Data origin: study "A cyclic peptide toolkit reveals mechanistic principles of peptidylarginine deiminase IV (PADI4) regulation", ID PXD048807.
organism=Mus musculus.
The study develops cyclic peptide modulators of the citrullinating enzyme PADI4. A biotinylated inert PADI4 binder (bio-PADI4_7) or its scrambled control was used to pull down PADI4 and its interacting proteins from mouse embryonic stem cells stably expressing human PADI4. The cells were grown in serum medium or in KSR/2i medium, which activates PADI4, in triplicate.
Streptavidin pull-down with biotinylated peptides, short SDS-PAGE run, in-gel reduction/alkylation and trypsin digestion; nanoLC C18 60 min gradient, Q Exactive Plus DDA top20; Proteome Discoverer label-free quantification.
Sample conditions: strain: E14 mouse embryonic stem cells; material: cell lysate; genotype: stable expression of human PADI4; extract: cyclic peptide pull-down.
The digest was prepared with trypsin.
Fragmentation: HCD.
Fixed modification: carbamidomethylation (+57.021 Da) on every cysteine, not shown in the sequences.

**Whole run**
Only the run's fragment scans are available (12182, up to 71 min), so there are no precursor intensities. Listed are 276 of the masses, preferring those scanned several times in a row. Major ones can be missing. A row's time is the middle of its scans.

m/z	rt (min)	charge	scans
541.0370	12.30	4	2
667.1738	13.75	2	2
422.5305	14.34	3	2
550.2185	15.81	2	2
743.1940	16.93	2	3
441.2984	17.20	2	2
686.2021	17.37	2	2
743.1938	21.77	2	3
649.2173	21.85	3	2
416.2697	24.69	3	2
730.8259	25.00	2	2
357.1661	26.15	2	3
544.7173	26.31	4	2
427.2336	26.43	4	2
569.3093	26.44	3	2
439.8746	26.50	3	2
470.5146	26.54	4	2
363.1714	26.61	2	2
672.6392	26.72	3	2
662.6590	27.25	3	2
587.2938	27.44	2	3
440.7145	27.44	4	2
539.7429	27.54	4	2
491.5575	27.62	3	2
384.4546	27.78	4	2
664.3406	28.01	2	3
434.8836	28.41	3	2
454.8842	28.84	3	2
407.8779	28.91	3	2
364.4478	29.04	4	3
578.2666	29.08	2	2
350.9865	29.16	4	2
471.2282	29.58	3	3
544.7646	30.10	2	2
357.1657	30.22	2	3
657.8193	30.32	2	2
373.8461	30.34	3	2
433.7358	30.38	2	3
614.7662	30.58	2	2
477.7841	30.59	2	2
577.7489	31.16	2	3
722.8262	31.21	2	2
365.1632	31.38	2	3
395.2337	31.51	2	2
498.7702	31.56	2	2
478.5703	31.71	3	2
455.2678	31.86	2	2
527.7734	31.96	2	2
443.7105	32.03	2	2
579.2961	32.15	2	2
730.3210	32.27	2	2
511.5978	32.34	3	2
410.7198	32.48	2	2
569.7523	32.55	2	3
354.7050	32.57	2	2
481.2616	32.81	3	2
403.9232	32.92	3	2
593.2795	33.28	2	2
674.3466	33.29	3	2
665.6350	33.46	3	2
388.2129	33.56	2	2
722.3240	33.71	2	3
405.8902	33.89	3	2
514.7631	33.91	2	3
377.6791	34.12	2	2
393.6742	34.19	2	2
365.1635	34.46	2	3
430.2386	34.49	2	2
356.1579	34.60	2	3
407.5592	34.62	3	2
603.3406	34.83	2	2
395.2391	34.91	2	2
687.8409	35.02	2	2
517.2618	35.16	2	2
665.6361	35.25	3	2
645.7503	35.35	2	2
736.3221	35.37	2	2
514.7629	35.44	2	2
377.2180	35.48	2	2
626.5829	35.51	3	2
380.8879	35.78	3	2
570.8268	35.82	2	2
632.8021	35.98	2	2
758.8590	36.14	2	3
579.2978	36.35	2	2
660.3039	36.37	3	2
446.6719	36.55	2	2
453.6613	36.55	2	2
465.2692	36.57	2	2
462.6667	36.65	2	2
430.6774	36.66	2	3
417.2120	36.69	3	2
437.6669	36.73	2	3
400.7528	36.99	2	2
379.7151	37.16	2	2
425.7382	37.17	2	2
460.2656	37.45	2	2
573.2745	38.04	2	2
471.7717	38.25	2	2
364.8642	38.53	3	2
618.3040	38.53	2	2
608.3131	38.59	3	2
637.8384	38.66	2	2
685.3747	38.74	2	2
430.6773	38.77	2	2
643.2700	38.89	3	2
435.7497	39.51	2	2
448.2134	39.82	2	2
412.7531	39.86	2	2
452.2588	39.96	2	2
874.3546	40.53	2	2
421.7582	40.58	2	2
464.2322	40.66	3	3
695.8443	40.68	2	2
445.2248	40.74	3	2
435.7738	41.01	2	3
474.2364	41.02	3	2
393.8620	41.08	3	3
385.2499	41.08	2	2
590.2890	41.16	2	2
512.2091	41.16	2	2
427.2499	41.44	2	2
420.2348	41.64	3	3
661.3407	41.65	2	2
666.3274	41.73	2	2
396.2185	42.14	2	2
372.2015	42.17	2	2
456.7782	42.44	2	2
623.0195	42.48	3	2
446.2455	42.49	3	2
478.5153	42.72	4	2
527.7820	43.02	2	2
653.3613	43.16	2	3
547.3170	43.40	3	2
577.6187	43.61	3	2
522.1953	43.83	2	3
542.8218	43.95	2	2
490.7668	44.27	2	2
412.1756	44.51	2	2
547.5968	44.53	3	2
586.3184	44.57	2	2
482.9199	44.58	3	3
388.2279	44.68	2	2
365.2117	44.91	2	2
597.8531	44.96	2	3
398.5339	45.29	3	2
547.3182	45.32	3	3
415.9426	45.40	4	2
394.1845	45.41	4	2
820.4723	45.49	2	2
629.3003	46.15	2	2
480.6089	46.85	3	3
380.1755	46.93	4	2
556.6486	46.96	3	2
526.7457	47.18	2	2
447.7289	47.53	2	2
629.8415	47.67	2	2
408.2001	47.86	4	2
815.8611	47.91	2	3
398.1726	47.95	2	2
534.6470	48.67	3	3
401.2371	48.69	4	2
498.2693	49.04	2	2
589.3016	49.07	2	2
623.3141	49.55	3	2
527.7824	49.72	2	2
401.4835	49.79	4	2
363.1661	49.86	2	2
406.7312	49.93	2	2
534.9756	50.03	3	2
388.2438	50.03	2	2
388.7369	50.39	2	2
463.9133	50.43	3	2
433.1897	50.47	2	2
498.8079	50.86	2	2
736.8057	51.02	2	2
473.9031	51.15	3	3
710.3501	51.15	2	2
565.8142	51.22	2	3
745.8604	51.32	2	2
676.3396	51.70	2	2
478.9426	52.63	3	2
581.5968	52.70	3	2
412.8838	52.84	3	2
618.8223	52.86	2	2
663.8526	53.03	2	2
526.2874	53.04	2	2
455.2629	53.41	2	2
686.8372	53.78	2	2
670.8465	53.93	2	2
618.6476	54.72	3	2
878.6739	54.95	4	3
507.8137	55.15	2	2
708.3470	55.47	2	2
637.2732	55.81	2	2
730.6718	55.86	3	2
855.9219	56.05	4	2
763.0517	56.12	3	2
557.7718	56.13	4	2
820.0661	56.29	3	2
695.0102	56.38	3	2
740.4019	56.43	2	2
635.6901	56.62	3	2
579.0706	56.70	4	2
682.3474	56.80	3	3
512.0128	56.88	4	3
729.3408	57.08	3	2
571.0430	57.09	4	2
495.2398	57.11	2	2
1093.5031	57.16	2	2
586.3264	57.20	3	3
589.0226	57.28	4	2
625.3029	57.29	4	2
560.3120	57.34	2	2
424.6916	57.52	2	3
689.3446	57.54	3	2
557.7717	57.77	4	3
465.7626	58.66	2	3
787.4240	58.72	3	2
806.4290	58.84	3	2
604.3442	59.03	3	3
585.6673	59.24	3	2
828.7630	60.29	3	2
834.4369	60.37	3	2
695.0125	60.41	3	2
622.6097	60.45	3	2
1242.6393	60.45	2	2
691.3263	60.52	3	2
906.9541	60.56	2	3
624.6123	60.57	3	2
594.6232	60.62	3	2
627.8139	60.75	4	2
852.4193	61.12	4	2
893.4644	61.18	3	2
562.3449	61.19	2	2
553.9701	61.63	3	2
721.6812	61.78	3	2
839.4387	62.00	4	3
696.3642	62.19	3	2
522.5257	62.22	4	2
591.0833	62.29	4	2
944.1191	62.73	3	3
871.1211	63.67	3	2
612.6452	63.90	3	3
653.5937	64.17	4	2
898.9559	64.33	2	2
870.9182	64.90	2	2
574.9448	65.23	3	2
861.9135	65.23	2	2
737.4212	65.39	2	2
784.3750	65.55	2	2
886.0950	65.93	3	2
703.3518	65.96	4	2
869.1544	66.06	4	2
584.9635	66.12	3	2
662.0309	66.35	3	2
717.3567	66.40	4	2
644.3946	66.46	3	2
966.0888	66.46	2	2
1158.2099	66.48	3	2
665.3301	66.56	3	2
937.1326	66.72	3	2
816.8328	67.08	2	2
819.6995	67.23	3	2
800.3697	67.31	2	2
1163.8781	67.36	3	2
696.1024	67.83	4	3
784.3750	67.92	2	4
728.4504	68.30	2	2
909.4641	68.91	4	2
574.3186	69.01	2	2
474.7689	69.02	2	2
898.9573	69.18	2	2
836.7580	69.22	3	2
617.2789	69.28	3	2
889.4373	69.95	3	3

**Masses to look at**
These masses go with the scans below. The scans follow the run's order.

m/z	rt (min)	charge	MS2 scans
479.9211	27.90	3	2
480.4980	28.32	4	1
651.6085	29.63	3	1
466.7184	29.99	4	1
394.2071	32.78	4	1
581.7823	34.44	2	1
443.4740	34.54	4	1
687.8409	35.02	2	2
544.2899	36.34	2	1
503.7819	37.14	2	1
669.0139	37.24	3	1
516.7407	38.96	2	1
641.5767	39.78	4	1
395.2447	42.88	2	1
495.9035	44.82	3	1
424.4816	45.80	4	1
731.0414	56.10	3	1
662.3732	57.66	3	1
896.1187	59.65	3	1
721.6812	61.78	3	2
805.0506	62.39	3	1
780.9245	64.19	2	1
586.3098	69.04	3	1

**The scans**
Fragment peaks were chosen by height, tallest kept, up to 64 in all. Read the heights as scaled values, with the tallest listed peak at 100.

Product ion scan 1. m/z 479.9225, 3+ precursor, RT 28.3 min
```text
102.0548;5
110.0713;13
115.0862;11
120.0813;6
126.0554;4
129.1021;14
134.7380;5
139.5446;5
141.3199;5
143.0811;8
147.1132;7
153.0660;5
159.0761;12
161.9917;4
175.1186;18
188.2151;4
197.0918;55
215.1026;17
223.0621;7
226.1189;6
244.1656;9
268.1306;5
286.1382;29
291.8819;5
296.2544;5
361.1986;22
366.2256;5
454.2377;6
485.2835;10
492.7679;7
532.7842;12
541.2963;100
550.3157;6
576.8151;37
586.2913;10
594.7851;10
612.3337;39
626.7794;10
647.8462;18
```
Ranked matches:
* (+42.01)-TAAAPSQQRPAAAR | almost certain
What each peak is:
115.0862,int. AA-CO
143.0811,int. AA
175.1186,y1
197.0918,b2-H2O
215.1026,b2
268.1306,b3-H2O
286.1382,b3
485.2835,y5
492.7679,y9²⁺
532.7842,y10-NH3²⁺
541.2963,y10²⁺
576.8151,y11²⁺
612.3337,y12²⁺
647.8462,y13²⁺

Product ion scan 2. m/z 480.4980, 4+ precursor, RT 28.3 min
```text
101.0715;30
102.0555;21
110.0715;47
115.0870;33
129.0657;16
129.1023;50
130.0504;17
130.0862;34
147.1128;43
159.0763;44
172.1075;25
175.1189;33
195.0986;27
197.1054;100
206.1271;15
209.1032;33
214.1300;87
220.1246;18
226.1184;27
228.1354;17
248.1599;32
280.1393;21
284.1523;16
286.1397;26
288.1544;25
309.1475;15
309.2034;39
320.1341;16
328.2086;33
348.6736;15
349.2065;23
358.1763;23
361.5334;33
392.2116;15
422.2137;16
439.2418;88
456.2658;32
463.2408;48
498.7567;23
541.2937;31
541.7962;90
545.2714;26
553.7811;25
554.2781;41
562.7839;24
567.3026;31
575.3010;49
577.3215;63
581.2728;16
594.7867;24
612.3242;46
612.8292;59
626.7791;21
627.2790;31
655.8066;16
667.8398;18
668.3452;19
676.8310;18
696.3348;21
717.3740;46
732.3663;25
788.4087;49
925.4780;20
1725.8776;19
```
Ranked matches:
* GRPQQEVQAHAAAPETTK | almost certain
What each peak is:
101.0715,immonium Q
102.0555,immonium E
110.0715,immonium H
129.1023,y1-H2O
130.0862,y1-NH3
147.1128,y1
197.1054,b2-NH3
209.1032,int. AH
214.1300,b2
220.1246,b4²⁺
226.1184,int. PQ
228.1354,int. VQ
248.1599,y2
280.1393,int. AHA
284.1523,b5²⁺
288.1544,y5²⁺
348.6736,b6²⁺
349.2065,y3
422.2137,b4-NH3
439.2418,b4
463.2408,y9²⁺
498.7567,y10²⁺
553.7811,y11-H2O²⁺
554.2781,y11-NH3²⁺
562.7839,y11²⁺
567.3026,b5
575.3010,y5
612.3242,y12²⁺
612.8292,y12²⁺ M+1
667.8398,y13-H2O²⁺
668.3452,a6
676.8310,y13²⁺
696.3348,b6
717.3740,y7
732.3663,y14-NH3²⁺
788.4087,y8
925.4780,y9

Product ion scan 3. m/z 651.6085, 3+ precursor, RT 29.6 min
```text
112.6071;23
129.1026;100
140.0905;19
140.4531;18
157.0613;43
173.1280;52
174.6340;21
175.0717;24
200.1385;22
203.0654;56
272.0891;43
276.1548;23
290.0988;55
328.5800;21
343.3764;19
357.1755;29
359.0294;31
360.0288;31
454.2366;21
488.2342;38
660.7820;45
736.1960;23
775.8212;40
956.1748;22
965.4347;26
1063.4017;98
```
Ranked matches:
* SDSITEKEPEGDCSQDR | highly likely
What each peak is:
175.0717,a2
203.0654,b2
272.0891,b3-H2O
290.0988,b3
488.2342,int. TEKE
660.7820,y11²⁺
775.8212,y13²⁺
1063.4017,y9

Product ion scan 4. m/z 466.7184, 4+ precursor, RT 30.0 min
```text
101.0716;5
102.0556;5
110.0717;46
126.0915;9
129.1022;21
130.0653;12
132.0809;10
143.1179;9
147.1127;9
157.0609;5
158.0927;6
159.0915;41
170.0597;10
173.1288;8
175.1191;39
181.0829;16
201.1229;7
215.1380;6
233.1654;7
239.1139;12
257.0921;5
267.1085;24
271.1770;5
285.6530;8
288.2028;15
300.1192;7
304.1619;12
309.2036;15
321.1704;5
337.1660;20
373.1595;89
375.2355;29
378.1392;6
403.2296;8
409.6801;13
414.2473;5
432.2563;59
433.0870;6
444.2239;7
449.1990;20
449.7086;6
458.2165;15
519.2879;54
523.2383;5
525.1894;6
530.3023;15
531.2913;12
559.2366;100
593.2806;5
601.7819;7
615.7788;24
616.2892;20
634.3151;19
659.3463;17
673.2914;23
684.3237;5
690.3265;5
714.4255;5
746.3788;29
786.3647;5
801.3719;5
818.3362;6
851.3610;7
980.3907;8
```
Ranked matches:
* HEEEHRPSDLDSGSIR | almost certain
What each peak is:
102.0556,immonium E
110.0717,immonium H
158.0927,y1-NH3
173.1288,int. SI-CO
175.1191,y1
201.1229,int. SI
239.1139,a2
267.1085,b2
271.1770,y2-NH3
288.2028,y2
300.1192,int. PSD
373.1595,b9³⁺
375.2355,y3
378.1392,b3-H2O
409.6801,b6²⁺
414.2473,y4-H2O
432.2563,y4
449.1990,b11³⁺
519.2879,y5
525.1894,b4
559.2366,b9²⁺
615.7788,b10²⁺
634.3151,y6
673.2914,b11²⁺

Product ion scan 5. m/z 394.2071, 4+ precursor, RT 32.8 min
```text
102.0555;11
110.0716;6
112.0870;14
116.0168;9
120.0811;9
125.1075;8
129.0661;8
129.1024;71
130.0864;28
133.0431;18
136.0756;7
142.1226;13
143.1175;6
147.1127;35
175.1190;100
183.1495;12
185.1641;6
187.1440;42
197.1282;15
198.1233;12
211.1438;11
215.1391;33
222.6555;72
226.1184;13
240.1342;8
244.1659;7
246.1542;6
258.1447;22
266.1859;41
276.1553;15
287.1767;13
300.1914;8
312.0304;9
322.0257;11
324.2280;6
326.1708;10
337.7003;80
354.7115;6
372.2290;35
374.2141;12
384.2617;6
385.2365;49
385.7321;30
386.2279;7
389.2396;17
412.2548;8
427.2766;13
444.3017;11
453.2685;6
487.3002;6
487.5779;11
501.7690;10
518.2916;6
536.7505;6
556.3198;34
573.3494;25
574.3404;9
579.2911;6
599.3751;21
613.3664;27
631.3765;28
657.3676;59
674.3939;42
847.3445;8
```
Ranked matches:
* TVYGDQSLHRELR | less likely
What each peak is:
102.0555,immonium E
110.0716,immonium H
112.0870,immonium R-NH3
136.0756,immonium Y
175.1190,y1
287.1767,y4²⁺
412.2548,y6²⁺
556.3198,y4-NH3
573.3494,y4
579.2911,b10²⁺

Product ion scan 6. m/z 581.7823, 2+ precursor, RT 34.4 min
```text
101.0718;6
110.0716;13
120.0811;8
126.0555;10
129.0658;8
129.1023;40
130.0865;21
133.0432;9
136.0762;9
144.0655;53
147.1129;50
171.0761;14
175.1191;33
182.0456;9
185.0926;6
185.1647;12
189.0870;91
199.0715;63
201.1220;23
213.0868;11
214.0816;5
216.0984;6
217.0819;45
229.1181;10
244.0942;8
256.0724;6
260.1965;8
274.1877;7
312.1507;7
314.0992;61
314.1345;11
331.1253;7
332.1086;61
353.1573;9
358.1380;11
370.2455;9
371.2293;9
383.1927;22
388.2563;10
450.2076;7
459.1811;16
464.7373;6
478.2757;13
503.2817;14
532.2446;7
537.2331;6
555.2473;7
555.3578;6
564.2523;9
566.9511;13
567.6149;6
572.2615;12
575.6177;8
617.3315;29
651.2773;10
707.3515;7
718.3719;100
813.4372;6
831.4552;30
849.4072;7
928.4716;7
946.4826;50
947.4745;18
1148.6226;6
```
Ranked matches:
* DTDLTNDQIK | almost certain
What each peak is:
101.0718,immonium Q
129.1023,y1-H2O
130.0865,y1-NH3
147.1129,y1
189.0870,a2
199.0715,b2-H2O
201.1220,int. DL-CO
216.0984,int. TN
217.0819,b2
229.1181,int. DL
244.0942,int. DQ
260.1965,y2
314.0992,b3-H2O
331.1253,int. TND
332.1086,b3
358.1380,int. NDQ
370.2455,y3-H2O
371.2293,y3-NH3
388.2563,y3
459.1811,int. TNDQ
464.7373,y8-H2O²⁺
503.2817,y4
718.3719,y6
831.4552,y7
928.4716,y8-H2O
946.4826,y8

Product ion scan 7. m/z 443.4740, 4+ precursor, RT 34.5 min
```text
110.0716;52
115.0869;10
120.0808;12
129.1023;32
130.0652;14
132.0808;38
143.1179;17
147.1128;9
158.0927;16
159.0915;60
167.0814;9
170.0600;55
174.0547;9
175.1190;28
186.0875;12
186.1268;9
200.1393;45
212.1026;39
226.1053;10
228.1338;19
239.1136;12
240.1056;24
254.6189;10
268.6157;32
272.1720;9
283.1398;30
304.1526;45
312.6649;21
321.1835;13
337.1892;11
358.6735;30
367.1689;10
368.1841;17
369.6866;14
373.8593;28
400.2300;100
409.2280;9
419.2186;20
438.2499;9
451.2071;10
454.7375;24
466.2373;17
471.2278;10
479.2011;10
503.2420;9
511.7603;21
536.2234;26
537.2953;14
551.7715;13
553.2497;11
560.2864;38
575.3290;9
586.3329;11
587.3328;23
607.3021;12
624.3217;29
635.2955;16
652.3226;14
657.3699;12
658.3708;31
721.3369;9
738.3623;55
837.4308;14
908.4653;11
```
Ranked matches:
* WATHGVPNAVNSHPQR | almost certain
What each peak is:
110.0716,immonium H
158.0927,y1-NH3
159.0915,immonium W
175.1190,y1
186.0875,int. NA
212.1026,int. PN
239.1136,int. TH
283.1398,int. PNA
304.1526,y5-NH3²⁺
312.6649,y5²⁺
369.6866,y6²⁺
373.8593,y10³⁺
400.2300,y3
419.2186,y7²⁺
454.7375,y8²⁺
503.2420,y9-NH3²⁺
511.7603,y9²⁺
537.2953,y4
551.7715,y10-NH3²⁺
553.2497,b5
560.2864,y10²⁺
607.3021,y5-NH3
624.3217,y5
652.3226,b6
721.3369,y6-NH3
738.3623,y6
837.4308,y7
908.4653,y8

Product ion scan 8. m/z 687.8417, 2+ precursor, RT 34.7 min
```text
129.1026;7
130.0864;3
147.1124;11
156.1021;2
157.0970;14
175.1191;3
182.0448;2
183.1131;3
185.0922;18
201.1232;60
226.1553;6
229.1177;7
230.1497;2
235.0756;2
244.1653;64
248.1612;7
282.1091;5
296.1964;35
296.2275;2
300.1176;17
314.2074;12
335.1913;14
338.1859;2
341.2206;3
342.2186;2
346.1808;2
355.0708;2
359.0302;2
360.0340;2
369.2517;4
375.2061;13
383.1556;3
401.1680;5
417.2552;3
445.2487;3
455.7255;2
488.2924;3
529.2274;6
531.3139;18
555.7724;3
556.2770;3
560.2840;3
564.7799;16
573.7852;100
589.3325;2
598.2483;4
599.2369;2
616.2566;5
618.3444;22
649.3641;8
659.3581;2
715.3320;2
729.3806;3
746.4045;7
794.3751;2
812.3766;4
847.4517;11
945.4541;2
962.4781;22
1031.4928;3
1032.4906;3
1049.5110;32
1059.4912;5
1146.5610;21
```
Ranked matches:
* DIPSDTQSPVSTK | almost certain
What each peak is:
129.1026,y1-H2O
130.0864,y1-NH3
147.1124,y1
157.0970,int. PS-CO
185.0922,int. PS
201.1232,a2
229.1177,b2
230.1497,y2-H2O
248.1612,y2
282.1091,int. PSD-H2O
300.1176,int. PSD
335.1913,y3
401.1680,int. PSDT
529.2274,int. PSDTQ
531.3139,y5
564.7799,y11-H2O²⁺
573.7852,y11²⁺
616.2566,int. PSDTQS
618.3444,y6
729.3806,y7-NH3
746.4045,y7
847.4517,y8
945.4541,y9-NH3
962.4781,y9
1031.4928,y10-H2O
1032.4906,y10-NH3
1049.5110,y10
1146.5610,y11

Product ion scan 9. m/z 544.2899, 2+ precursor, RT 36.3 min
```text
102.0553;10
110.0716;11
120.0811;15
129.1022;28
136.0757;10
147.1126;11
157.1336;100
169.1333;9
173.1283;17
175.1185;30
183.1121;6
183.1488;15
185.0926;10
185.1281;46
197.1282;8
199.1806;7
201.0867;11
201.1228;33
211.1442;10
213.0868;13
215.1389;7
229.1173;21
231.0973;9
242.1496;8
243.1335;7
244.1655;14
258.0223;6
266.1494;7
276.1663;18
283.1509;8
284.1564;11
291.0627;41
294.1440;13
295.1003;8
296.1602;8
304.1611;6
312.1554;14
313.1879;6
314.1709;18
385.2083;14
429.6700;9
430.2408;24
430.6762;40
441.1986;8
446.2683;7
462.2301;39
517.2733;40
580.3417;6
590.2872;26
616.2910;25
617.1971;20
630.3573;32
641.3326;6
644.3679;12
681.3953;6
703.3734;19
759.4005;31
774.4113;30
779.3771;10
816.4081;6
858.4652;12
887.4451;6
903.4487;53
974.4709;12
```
Ranked matches:
* AIEALQGETR | almost certain
What each peak is:
102.0553,immonium E
157.1336,a2
175.1185,y1
185.1281,b2
276.1663,y2
296.1602,b3-H2O
313.1879,int. ALQ
314.1709,b3
385.2083,b4
462.2301,y4
590.2872,y5
703.3734,y6
774.4113,y7
903.4487,y8

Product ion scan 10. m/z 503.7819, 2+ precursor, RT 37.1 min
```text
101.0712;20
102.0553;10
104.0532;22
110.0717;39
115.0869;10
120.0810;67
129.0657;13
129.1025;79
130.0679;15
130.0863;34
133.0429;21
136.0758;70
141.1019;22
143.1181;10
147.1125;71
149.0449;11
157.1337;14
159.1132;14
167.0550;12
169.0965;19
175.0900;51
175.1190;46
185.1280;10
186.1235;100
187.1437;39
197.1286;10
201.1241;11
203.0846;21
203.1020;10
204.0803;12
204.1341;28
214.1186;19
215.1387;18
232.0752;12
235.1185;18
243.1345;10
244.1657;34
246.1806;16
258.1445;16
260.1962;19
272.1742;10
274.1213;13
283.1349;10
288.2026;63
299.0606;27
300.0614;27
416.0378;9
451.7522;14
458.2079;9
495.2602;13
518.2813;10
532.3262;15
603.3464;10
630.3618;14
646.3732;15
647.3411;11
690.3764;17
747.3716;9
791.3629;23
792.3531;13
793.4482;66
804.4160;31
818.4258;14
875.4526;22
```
Ranked matches:
* NVFKEELK | almost certain
What each peak is:
102.0553,immonium E
120.0810,immonium F
129.1025,y1-H2O
130.0863,y1-NH3
147.1125,y1
186.1235,a2
214.1186,b2
260.1962,y2
518.2813,y4
646.3732,y5
747.3716,b6
793.4482,y6

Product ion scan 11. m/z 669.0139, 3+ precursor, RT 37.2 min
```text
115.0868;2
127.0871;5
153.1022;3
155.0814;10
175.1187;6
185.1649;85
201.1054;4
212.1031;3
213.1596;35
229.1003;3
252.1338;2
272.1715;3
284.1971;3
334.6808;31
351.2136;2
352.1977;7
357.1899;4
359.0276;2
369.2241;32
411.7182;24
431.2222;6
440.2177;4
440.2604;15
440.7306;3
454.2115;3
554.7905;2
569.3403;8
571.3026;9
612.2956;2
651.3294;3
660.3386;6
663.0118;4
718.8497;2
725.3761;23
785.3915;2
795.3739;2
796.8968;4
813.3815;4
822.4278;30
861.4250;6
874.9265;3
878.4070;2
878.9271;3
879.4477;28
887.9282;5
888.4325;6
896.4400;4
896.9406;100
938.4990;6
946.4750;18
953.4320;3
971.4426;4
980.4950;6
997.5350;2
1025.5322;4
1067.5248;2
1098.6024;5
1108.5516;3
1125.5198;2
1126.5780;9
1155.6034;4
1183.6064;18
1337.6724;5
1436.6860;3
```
Ranked matches:
* IVAERPGTNSTGPGPMAPPR | almost certain
What each peak is:
127.0871,int. PG-CO
155.0814,int. PG
175.1187,y1
185.1649,a2
201.1054,int. PM-CO
212.1031,int. GPG
213.1596,b2
229.1003,int. PM
252.1338,int. PGP
272.1715,y2
284.1971,b3
334.6808,y6²⁺
351.2136,y3-H2O
352.1977,y3-NH3
357.1899,int. AER
369.2241,y3
411.7182,y8²⁺
440.2604,y4
454.2115,int. PGPMA
554.7905,b11-H2O²⁺
569.3403,b5
571.3026,y5
651.3294,y6-NH3
660.3386,b14-H2O²⁺
663.0118,prec-H2O³⁺
718.8497,y15²⁺
725.3761,y7
796.8968,y16²⁺
822.4278,y8
861.4250,y17²⁺
879.4477,y9
887.9282,y18-H2O²⁺
888.4325,y18-NH3²⁺
896.9406,y18²⁺
938.4990,b9
946.4750,y19²⁺
980.4950,y10
997.5350,a10
1025.5322,b10
1067.5248,y11
1126.5780,b11
1155.6034,a12
1183.6064,b12
1337.6724,b14
1436.6860,y15

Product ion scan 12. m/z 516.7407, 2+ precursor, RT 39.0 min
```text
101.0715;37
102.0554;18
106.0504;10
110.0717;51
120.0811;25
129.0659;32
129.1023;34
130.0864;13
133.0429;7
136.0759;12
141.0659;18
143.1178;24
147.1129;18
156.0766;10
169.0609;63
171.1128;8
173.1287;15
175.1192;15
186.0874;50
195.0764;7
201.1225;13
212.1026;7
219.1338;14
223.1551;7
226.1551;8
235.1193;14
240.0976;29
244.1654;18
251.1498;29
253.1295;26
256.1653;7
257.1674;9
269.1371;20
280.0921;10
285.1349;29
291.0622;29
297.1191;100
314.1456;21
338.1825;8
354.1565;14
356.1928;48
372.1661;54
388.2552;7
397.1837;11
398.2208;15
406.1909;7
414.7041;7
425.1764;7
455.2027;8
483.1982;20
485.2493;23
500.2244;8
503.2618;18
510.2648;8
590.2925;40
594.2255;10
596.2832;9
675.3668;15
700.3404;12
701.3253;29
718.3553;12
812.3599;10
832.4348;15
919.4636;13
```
Ranked matches:
* EGQQSFHLS | almost certain
What each peak is:
101.0715,immonium Q
102.0554,a1
106.0504,y1
110.0717,immonium H
120.0811,immonium F
169.0609,b2-H2O
201.1225,y2-H2O
219.1338,y2
297.1191,b3-H2O
314.1456,int. GQQ
338.1825,y3-H2O
354.1565,int. SFH-H2O
356.1928,y3
372.1661,int. SFH
398.2208,int. FHL
414.7041,y7-H2O²⁺
425.1764,b4-H2O
485.2493,y4-H2O
500.2244,int. QSFH
503.2618,y4
590.2925,y5
700.3404,y6-H2O
701.3253,y6-NH3
718.3553,y6

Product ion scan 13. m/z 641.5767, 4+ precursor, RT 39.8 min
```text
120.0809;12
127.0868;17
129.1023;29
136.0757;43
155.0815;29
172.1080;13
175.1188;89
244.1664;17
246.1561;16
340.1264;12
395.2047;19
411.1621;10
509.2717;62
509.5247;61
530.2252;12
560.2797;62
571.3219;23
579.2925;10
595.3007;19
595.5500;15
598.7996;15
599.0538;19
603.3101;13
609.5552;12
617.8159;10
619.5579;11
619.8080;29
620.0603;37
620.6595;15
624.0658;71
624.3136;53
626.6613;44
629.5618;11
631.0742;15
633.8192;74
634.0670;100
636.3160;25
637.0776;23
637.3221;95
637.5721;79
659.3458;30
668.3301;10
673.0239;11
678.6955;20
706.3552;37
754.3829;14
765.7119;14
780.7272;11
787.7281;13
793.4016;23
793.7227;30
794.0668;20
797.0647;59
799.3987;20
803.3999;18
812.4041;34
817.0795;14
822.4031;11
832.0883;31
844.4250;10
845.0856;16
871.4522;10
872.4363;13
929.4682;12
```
Ranked matches: unassigned

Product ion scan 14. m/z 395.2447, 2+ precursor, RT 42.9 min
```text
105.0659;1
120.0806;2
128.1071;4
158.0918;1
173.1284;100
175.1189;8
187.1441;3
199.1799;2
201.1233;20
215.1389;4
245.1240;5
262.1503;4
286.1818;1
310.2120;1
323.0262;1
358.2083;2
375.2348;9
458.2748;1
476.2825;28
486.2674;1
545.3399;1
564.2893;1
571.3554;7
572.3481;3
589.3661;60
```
Ranked matches:
* SILTISR | almost certain
What each peak is:
158.0918,y1-NH3
173.1284,a2
175.1189,y1
187.1441,int. LT-CO
201.1233,b2
215.1389,int. LT
245.1240,y2-NH3
262.1503,y2
286.1818,y5-H2O²⁺
358.2083,y3-NH3
375.2348,y3
458.2748,y4-H2O
476.2825,y4
571.3554,y5-H2O
589.3661,y5

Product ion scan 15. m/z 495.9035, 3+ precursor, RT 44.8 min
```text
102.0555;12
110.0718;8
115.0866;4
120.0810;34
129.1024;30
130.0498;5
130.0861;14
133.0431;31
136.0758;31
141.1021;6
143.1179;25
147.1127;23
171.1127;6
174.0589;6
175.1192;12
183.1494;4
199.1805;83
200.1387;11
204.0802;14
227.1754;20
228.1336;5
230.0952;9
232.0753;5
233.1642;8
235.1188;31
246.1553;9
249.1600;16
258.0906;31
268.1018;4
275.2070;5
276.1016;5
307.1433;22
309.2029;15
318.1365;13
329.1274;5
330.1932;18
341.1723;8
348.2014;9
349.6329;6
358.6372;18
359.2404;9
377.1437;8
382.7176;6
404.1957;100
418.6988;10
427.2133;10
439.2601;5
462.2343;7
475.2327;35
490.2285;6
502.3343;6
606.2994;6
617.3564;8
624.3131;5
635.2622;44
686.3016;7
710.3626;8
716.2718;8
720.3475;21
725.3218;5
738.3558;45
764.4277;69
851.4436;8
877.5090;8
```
Ranked matches:
* HPLFEGGLCAPCK | almost certain
What each peak is:
102.0555,immonium E
110.0718,immonium H
120.0810,immonium F
129.1024,y1-H2O
130.0861,y1-NH3
133.0431,immonium C(cam)
143.1179,int. GL-CO
147.1127,y1
171.1127,int. GL
204.0802,int. CA-CO
228.1336,int. GGL
230.0952,int. PC-CO
232.0753,int. CA
235.1188,b2
258.0906,int. PC
307.1433,y2
318.1365,y5²⁺
329.1274,int. CAP
330.1932,b3-H2O
341.1723,b6²⁺
348.2014,b3
404.1957,y3
475.2327,y4
490.2285,prec-NH3³⁺
606.2994,b5-H2O
624.3131,b5
635.2622,y5
710.3626,a7
720.3475,b7-H2O
738.3558,b7
851.4436,b8

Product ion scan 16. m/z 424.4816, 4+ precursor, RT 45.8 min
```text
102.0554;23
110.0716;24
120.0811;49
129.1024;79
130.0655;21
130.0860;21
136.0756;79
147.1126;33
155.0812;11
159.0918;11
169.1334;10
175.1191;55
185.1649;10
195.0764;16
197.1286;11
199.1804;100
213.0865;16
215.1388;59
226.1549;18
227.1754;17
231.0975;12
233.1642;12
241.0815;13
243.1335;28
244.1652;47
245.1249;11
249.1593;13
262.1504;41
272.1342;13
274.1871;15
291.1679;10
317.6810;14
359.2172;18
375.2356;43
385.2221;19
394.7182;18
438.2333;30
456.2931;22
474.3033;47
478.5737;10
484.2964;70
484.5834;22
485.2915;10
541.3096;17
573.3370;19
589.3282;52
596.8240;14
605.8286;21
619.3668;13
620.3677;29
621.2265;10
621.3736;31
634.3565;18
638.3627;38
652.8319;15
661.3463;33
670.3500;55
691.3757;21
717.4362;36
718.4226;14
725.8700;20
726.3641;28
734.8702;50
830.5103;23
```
Ranked matches:
* ILEEENHIKDVLSR | almost certain
What each peak is:
102.0554,immonium E
110.0716,immonium H
175.1191,y1
199.1804,a2
215.1388,int. LE-CO
227.1754,b2
243.1335,int. LE
245.1249,y2-NH3
262.1504,y2
359.2172,y6²⁺
375.2356,y3
456.2931,y4-H2O
474.3033,y4
541.3096,y9²⁺
589.3282,y5
596.8240,y10-H2O²⁺
605.8286,y10²⁺
661.3463,y11-H2O²⁺
670.3500,y11²⁺
717.4362,y6
725.8700,y12-H2O²⁺
726.3641,y12-NH3²⁺
734.8702,y12²⁺
830.5103,y7

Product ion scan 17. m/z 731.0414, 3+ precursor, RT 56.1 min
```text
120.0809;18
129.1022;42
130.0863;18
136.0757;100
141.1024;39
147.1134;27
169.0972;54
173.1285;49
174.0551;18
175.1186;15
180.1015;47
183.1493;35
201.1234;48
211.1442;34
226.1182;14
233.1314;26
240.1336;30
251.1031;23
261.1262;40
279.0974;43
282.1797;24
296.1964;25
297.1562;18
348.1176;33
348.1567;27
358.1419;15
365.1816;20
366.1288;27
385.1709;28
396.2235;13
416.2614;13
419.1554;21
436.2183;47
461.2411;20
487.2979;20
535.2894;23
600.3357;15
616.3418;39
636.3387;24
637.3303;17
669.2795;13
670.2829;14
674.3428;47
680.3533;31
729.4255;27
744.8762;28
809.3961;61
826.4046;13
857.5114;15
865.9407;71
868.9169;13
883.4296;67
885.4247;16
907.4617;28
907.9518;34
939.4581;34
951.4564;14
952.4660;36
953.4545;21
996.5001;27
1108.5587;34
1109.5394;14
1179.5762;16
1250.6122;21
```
Ranked matches:
* LSIM(+15.99)IEECGGLDKIEALQR | almost certain
What each peak is:
173.1285,a2
175.1186,y1
201.1234,b2
296.1964,b3-H2O
348.1567,int. SIM(+15.99)
416.2614,y3
461.2411,b4
487.2979,y4
600.3357,y11²⁺
616.3418,y5
680.3533,y12²⁺
729.4255,y6
744.8762,y13²⁺
809.3961,y14²⁺
857.5114,y7
865.9407,y15²⁺
907.4617,y16-CH4SO²⁺
939.4581,y16²⁺

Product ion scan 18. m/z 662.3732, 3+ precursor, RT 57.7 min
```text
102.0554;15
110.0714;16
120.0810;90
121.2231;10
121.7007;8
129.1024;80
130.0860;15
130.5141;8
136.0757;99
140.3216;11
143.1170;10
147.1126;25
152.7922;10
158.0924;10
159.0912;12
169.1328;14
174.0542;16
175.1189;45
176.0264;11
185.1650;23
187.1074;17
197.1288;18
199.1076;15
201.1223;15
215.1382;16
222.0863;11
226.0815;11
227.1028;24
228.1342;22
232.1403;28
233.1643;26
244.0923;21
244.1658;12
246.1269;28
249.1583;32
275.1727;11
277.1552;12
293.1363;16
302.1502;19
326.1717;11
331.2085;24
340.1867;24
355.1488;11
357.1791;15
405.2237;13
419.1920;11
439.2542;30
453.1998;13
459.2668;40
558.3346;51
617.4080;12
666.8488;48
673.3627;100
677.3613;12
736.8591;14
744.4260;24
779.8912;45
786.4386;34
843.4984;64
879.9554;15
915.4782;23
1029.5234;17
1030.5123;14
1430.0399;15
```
Ranked matches:
* LYKPEIVINELDVQVGR | almost certain
What each peak is:
102.0554,immonium E
136.0757,immonium Y
158.0924,y1-NH3
175.1189,y1
232.1403,y2
249.1583,a2
277.1552,b2
331.2085,y3
340.1867,int. PEI
357.1791,int. INE
439.2542,int. PEIV
459.2668,y4
558.3346,y5
673.3627,y6
744.4260,b6
786.4386,y7
843.4984,b7
915.4782,y8
1029.5234,y9

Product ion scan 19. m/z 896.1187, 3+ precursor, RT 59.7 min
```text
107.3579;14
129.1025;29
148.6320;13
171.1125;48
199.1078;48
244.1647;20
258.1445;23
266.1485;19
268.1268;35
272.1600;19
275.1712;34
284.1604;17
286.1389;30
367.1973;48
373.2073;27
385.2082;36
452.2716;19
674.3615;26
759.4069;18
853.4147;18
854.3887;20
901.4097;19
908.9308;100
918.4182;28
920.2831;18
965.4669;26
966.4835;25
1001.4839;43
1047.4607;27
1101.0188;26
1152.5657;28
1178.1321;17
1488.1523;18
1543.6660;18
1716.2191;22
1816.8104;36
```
Ranked matches:
* TPSVTSLALPTTVEELEDEGARDQK | highly likely
What each peak is:
129.1025,y1-H2O
171.1125,a2
199.1078,b2
258.1445,a3
266.1485,int. PSV-H2O
268.1268,b3-H2O
272.1600,int. SLA
275.1712,y2
284.1604,int. PSV
286.1389,b3
367.1973,b4-H2O
373.2073,int. TSLA
385.2082,b4
674.3615,y6
901.4097,y8-NH3
908.9308,y16²⁺
918.4182,y8
965.4669,y17²⁺
1047.4607,y9

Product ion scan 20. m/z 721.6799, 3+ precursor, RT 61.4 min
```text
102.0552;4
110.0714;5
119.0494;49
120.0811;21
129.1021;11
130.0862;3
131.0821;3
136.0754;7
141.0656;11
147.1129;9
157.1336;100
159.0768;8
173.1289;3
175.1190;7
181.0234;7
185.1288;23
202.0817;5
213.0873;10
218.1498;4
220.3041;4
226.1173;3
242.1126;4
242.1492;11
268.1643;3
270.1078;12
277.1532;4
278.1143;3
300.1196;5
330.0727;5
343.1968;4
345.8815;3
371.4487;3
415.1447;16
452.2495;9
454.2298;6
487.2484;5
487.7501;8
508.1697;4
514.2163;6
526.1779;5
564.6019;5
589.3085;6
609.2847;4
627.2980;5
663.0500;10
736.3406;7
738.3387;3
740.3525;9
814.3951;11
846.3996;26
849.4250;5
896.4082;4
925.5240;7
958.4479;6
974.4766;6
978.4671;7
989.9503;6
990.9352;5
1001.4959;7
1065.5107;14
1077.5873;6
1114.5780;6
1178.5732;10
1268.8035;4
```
Ranked matches:
* AIGTEPDSDVLSEIM(+15.99)HSFAK | almost certain
What each peak is:
102.0552,immonium E
110.0714,immonium H
120.0811,immonium F
129.1021,y1-H2O
130.0862,y1-NH3
131.0821,int. GT-CO
141.0656,int. GT-H2O
147.1129,y1
157.1336,a2
159.0768,int. GT
185.1288,b2
213.0873,int. PD
218.1498,y2
242.1492,b3
300.1196,int. PDS
343.1968,b4
415.1447,int. PDSD
452.2495,y4
454.2298,b5-H2O
514.2163,int. PDSDV
589.3085,y5
627.2980,int. PDSDVL
736.3406,y6
740.3525,y13²⁺
814.3951,y15-CH4SO²⁺
846.3996,y15²⁺
849.4250,y7
978.4671,y8
989.9503,y18²⁺
1001.4959,y9-CH4SO
1065.5107,y9
1178.5732,y10

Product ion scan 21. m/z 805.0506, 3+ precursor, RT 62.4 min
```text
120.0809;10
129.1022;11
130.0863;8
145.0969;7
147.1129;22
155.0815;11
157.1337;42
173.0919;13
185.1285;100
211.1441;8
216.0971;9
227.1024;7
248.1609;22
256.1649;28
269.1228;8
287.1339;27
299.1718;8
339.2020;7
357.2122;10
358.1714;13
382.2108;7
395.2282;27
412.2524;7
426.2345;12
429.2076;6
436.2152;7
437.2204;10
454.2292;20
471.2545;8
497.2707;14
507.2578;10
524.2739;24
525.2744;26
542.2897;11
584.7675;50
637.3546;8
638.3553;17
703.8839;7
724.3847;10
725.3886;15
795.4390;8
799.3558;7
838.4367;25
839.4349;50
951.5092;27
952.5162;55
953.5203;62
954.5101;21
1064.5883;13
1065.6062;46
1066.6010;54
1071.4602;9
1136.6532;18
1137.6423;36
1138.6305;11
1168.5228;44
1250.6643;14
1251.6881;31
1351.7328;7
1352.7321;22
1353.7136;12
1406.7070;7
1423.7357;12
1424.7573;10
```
Ranked matches:
* GSLSSCLQEGLIPGSQFW(+31.99)DATK | less likely
What each peak is:
120.0809,immonium F
129.1022,y1-H2O
130.0863,y1-NH3
147.1129,y1
248.1609,y2
584.7675,y10²⁺
799.3558,y6
1071.4602,y9
1168.5228,y10

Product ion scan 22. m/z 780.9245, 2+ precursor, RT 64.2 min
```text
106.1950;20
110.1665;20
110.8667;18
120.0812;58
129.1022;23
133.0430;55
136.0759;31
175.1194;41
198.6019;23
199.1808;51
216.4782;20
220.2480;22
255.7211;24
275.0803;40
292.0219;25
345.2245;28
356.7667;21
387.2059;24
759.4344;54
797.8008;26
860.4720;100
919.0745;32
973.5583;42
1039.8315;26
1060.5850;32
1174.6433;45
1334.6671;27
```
Ranked matches:
* LLCNSLTSVLDAVR | almost certain
What each peak is:
133.0430,immonium C(cam)
175.1194,y1
199.1808,a2
275.0803,int. CN
345.2245,y3
387.2059,b3
759.4344,y7
860.4720,y8
973.5583,y9
1060.5850,y10
1174.6433,y11
1334.6671,y12

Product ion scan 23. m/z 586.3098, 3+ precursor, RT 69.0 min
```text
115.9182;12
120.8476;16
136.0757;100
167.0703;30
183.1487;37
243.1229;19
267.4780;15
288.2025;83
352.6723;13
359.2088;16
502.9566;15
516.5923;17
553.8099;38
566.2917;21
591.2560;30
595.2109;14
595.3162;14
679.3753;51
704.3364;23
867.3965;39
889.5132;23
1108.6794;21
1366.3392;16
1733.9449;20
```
Ranked matches: not identified

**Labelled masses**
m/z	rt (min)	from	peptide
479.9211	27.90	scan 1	(+42.01)-TAAAPSQQRPAAAR
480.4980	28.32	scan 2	GRPQQEVQAHAAAPETTK
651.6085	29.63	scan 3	SDSITEKEPEGDCSQDR
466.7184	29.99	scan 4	HEEEHRPSDLDSGSIR
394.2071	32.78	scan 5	TVYGDQSLHRELR (only a guess)
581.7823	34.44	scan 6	DTDLTNDQIK
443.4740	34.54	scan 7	WATHGVPNAVNSHPQR
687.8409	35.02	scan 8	DIPSDTQSPVSTK
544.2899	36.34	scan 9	AIEALQGETR
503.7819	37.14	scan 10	NVFKEELK
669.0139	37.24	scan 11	IVAERPGTNSTGPGPMAPPR
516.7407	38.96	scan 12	EGQQSFHLS
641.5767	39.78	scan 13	no label
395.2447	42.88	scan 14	SILTISR
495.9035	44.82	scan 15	HPLFEGGLCAPCK
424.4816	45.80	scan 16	ILEEENHIKDVLSR
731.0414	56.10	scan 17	LSIM(+15.99)IEECGGLDKIEALQR
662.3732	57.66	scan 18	LYKPEIVINELDVQVGR
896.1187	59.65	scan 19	TPSVTSLALPTTVEELEDEGARDQK
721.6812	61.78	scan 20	AIGTEPDSDVLSEIM(+15.99)HSFAK
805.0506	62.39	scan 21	GSLSSCLQEGLIPGSQFW(+31.99)DATK (only a guess)
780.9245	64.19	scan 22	LLCNSLTSVLDAVR
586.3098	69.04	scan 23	no label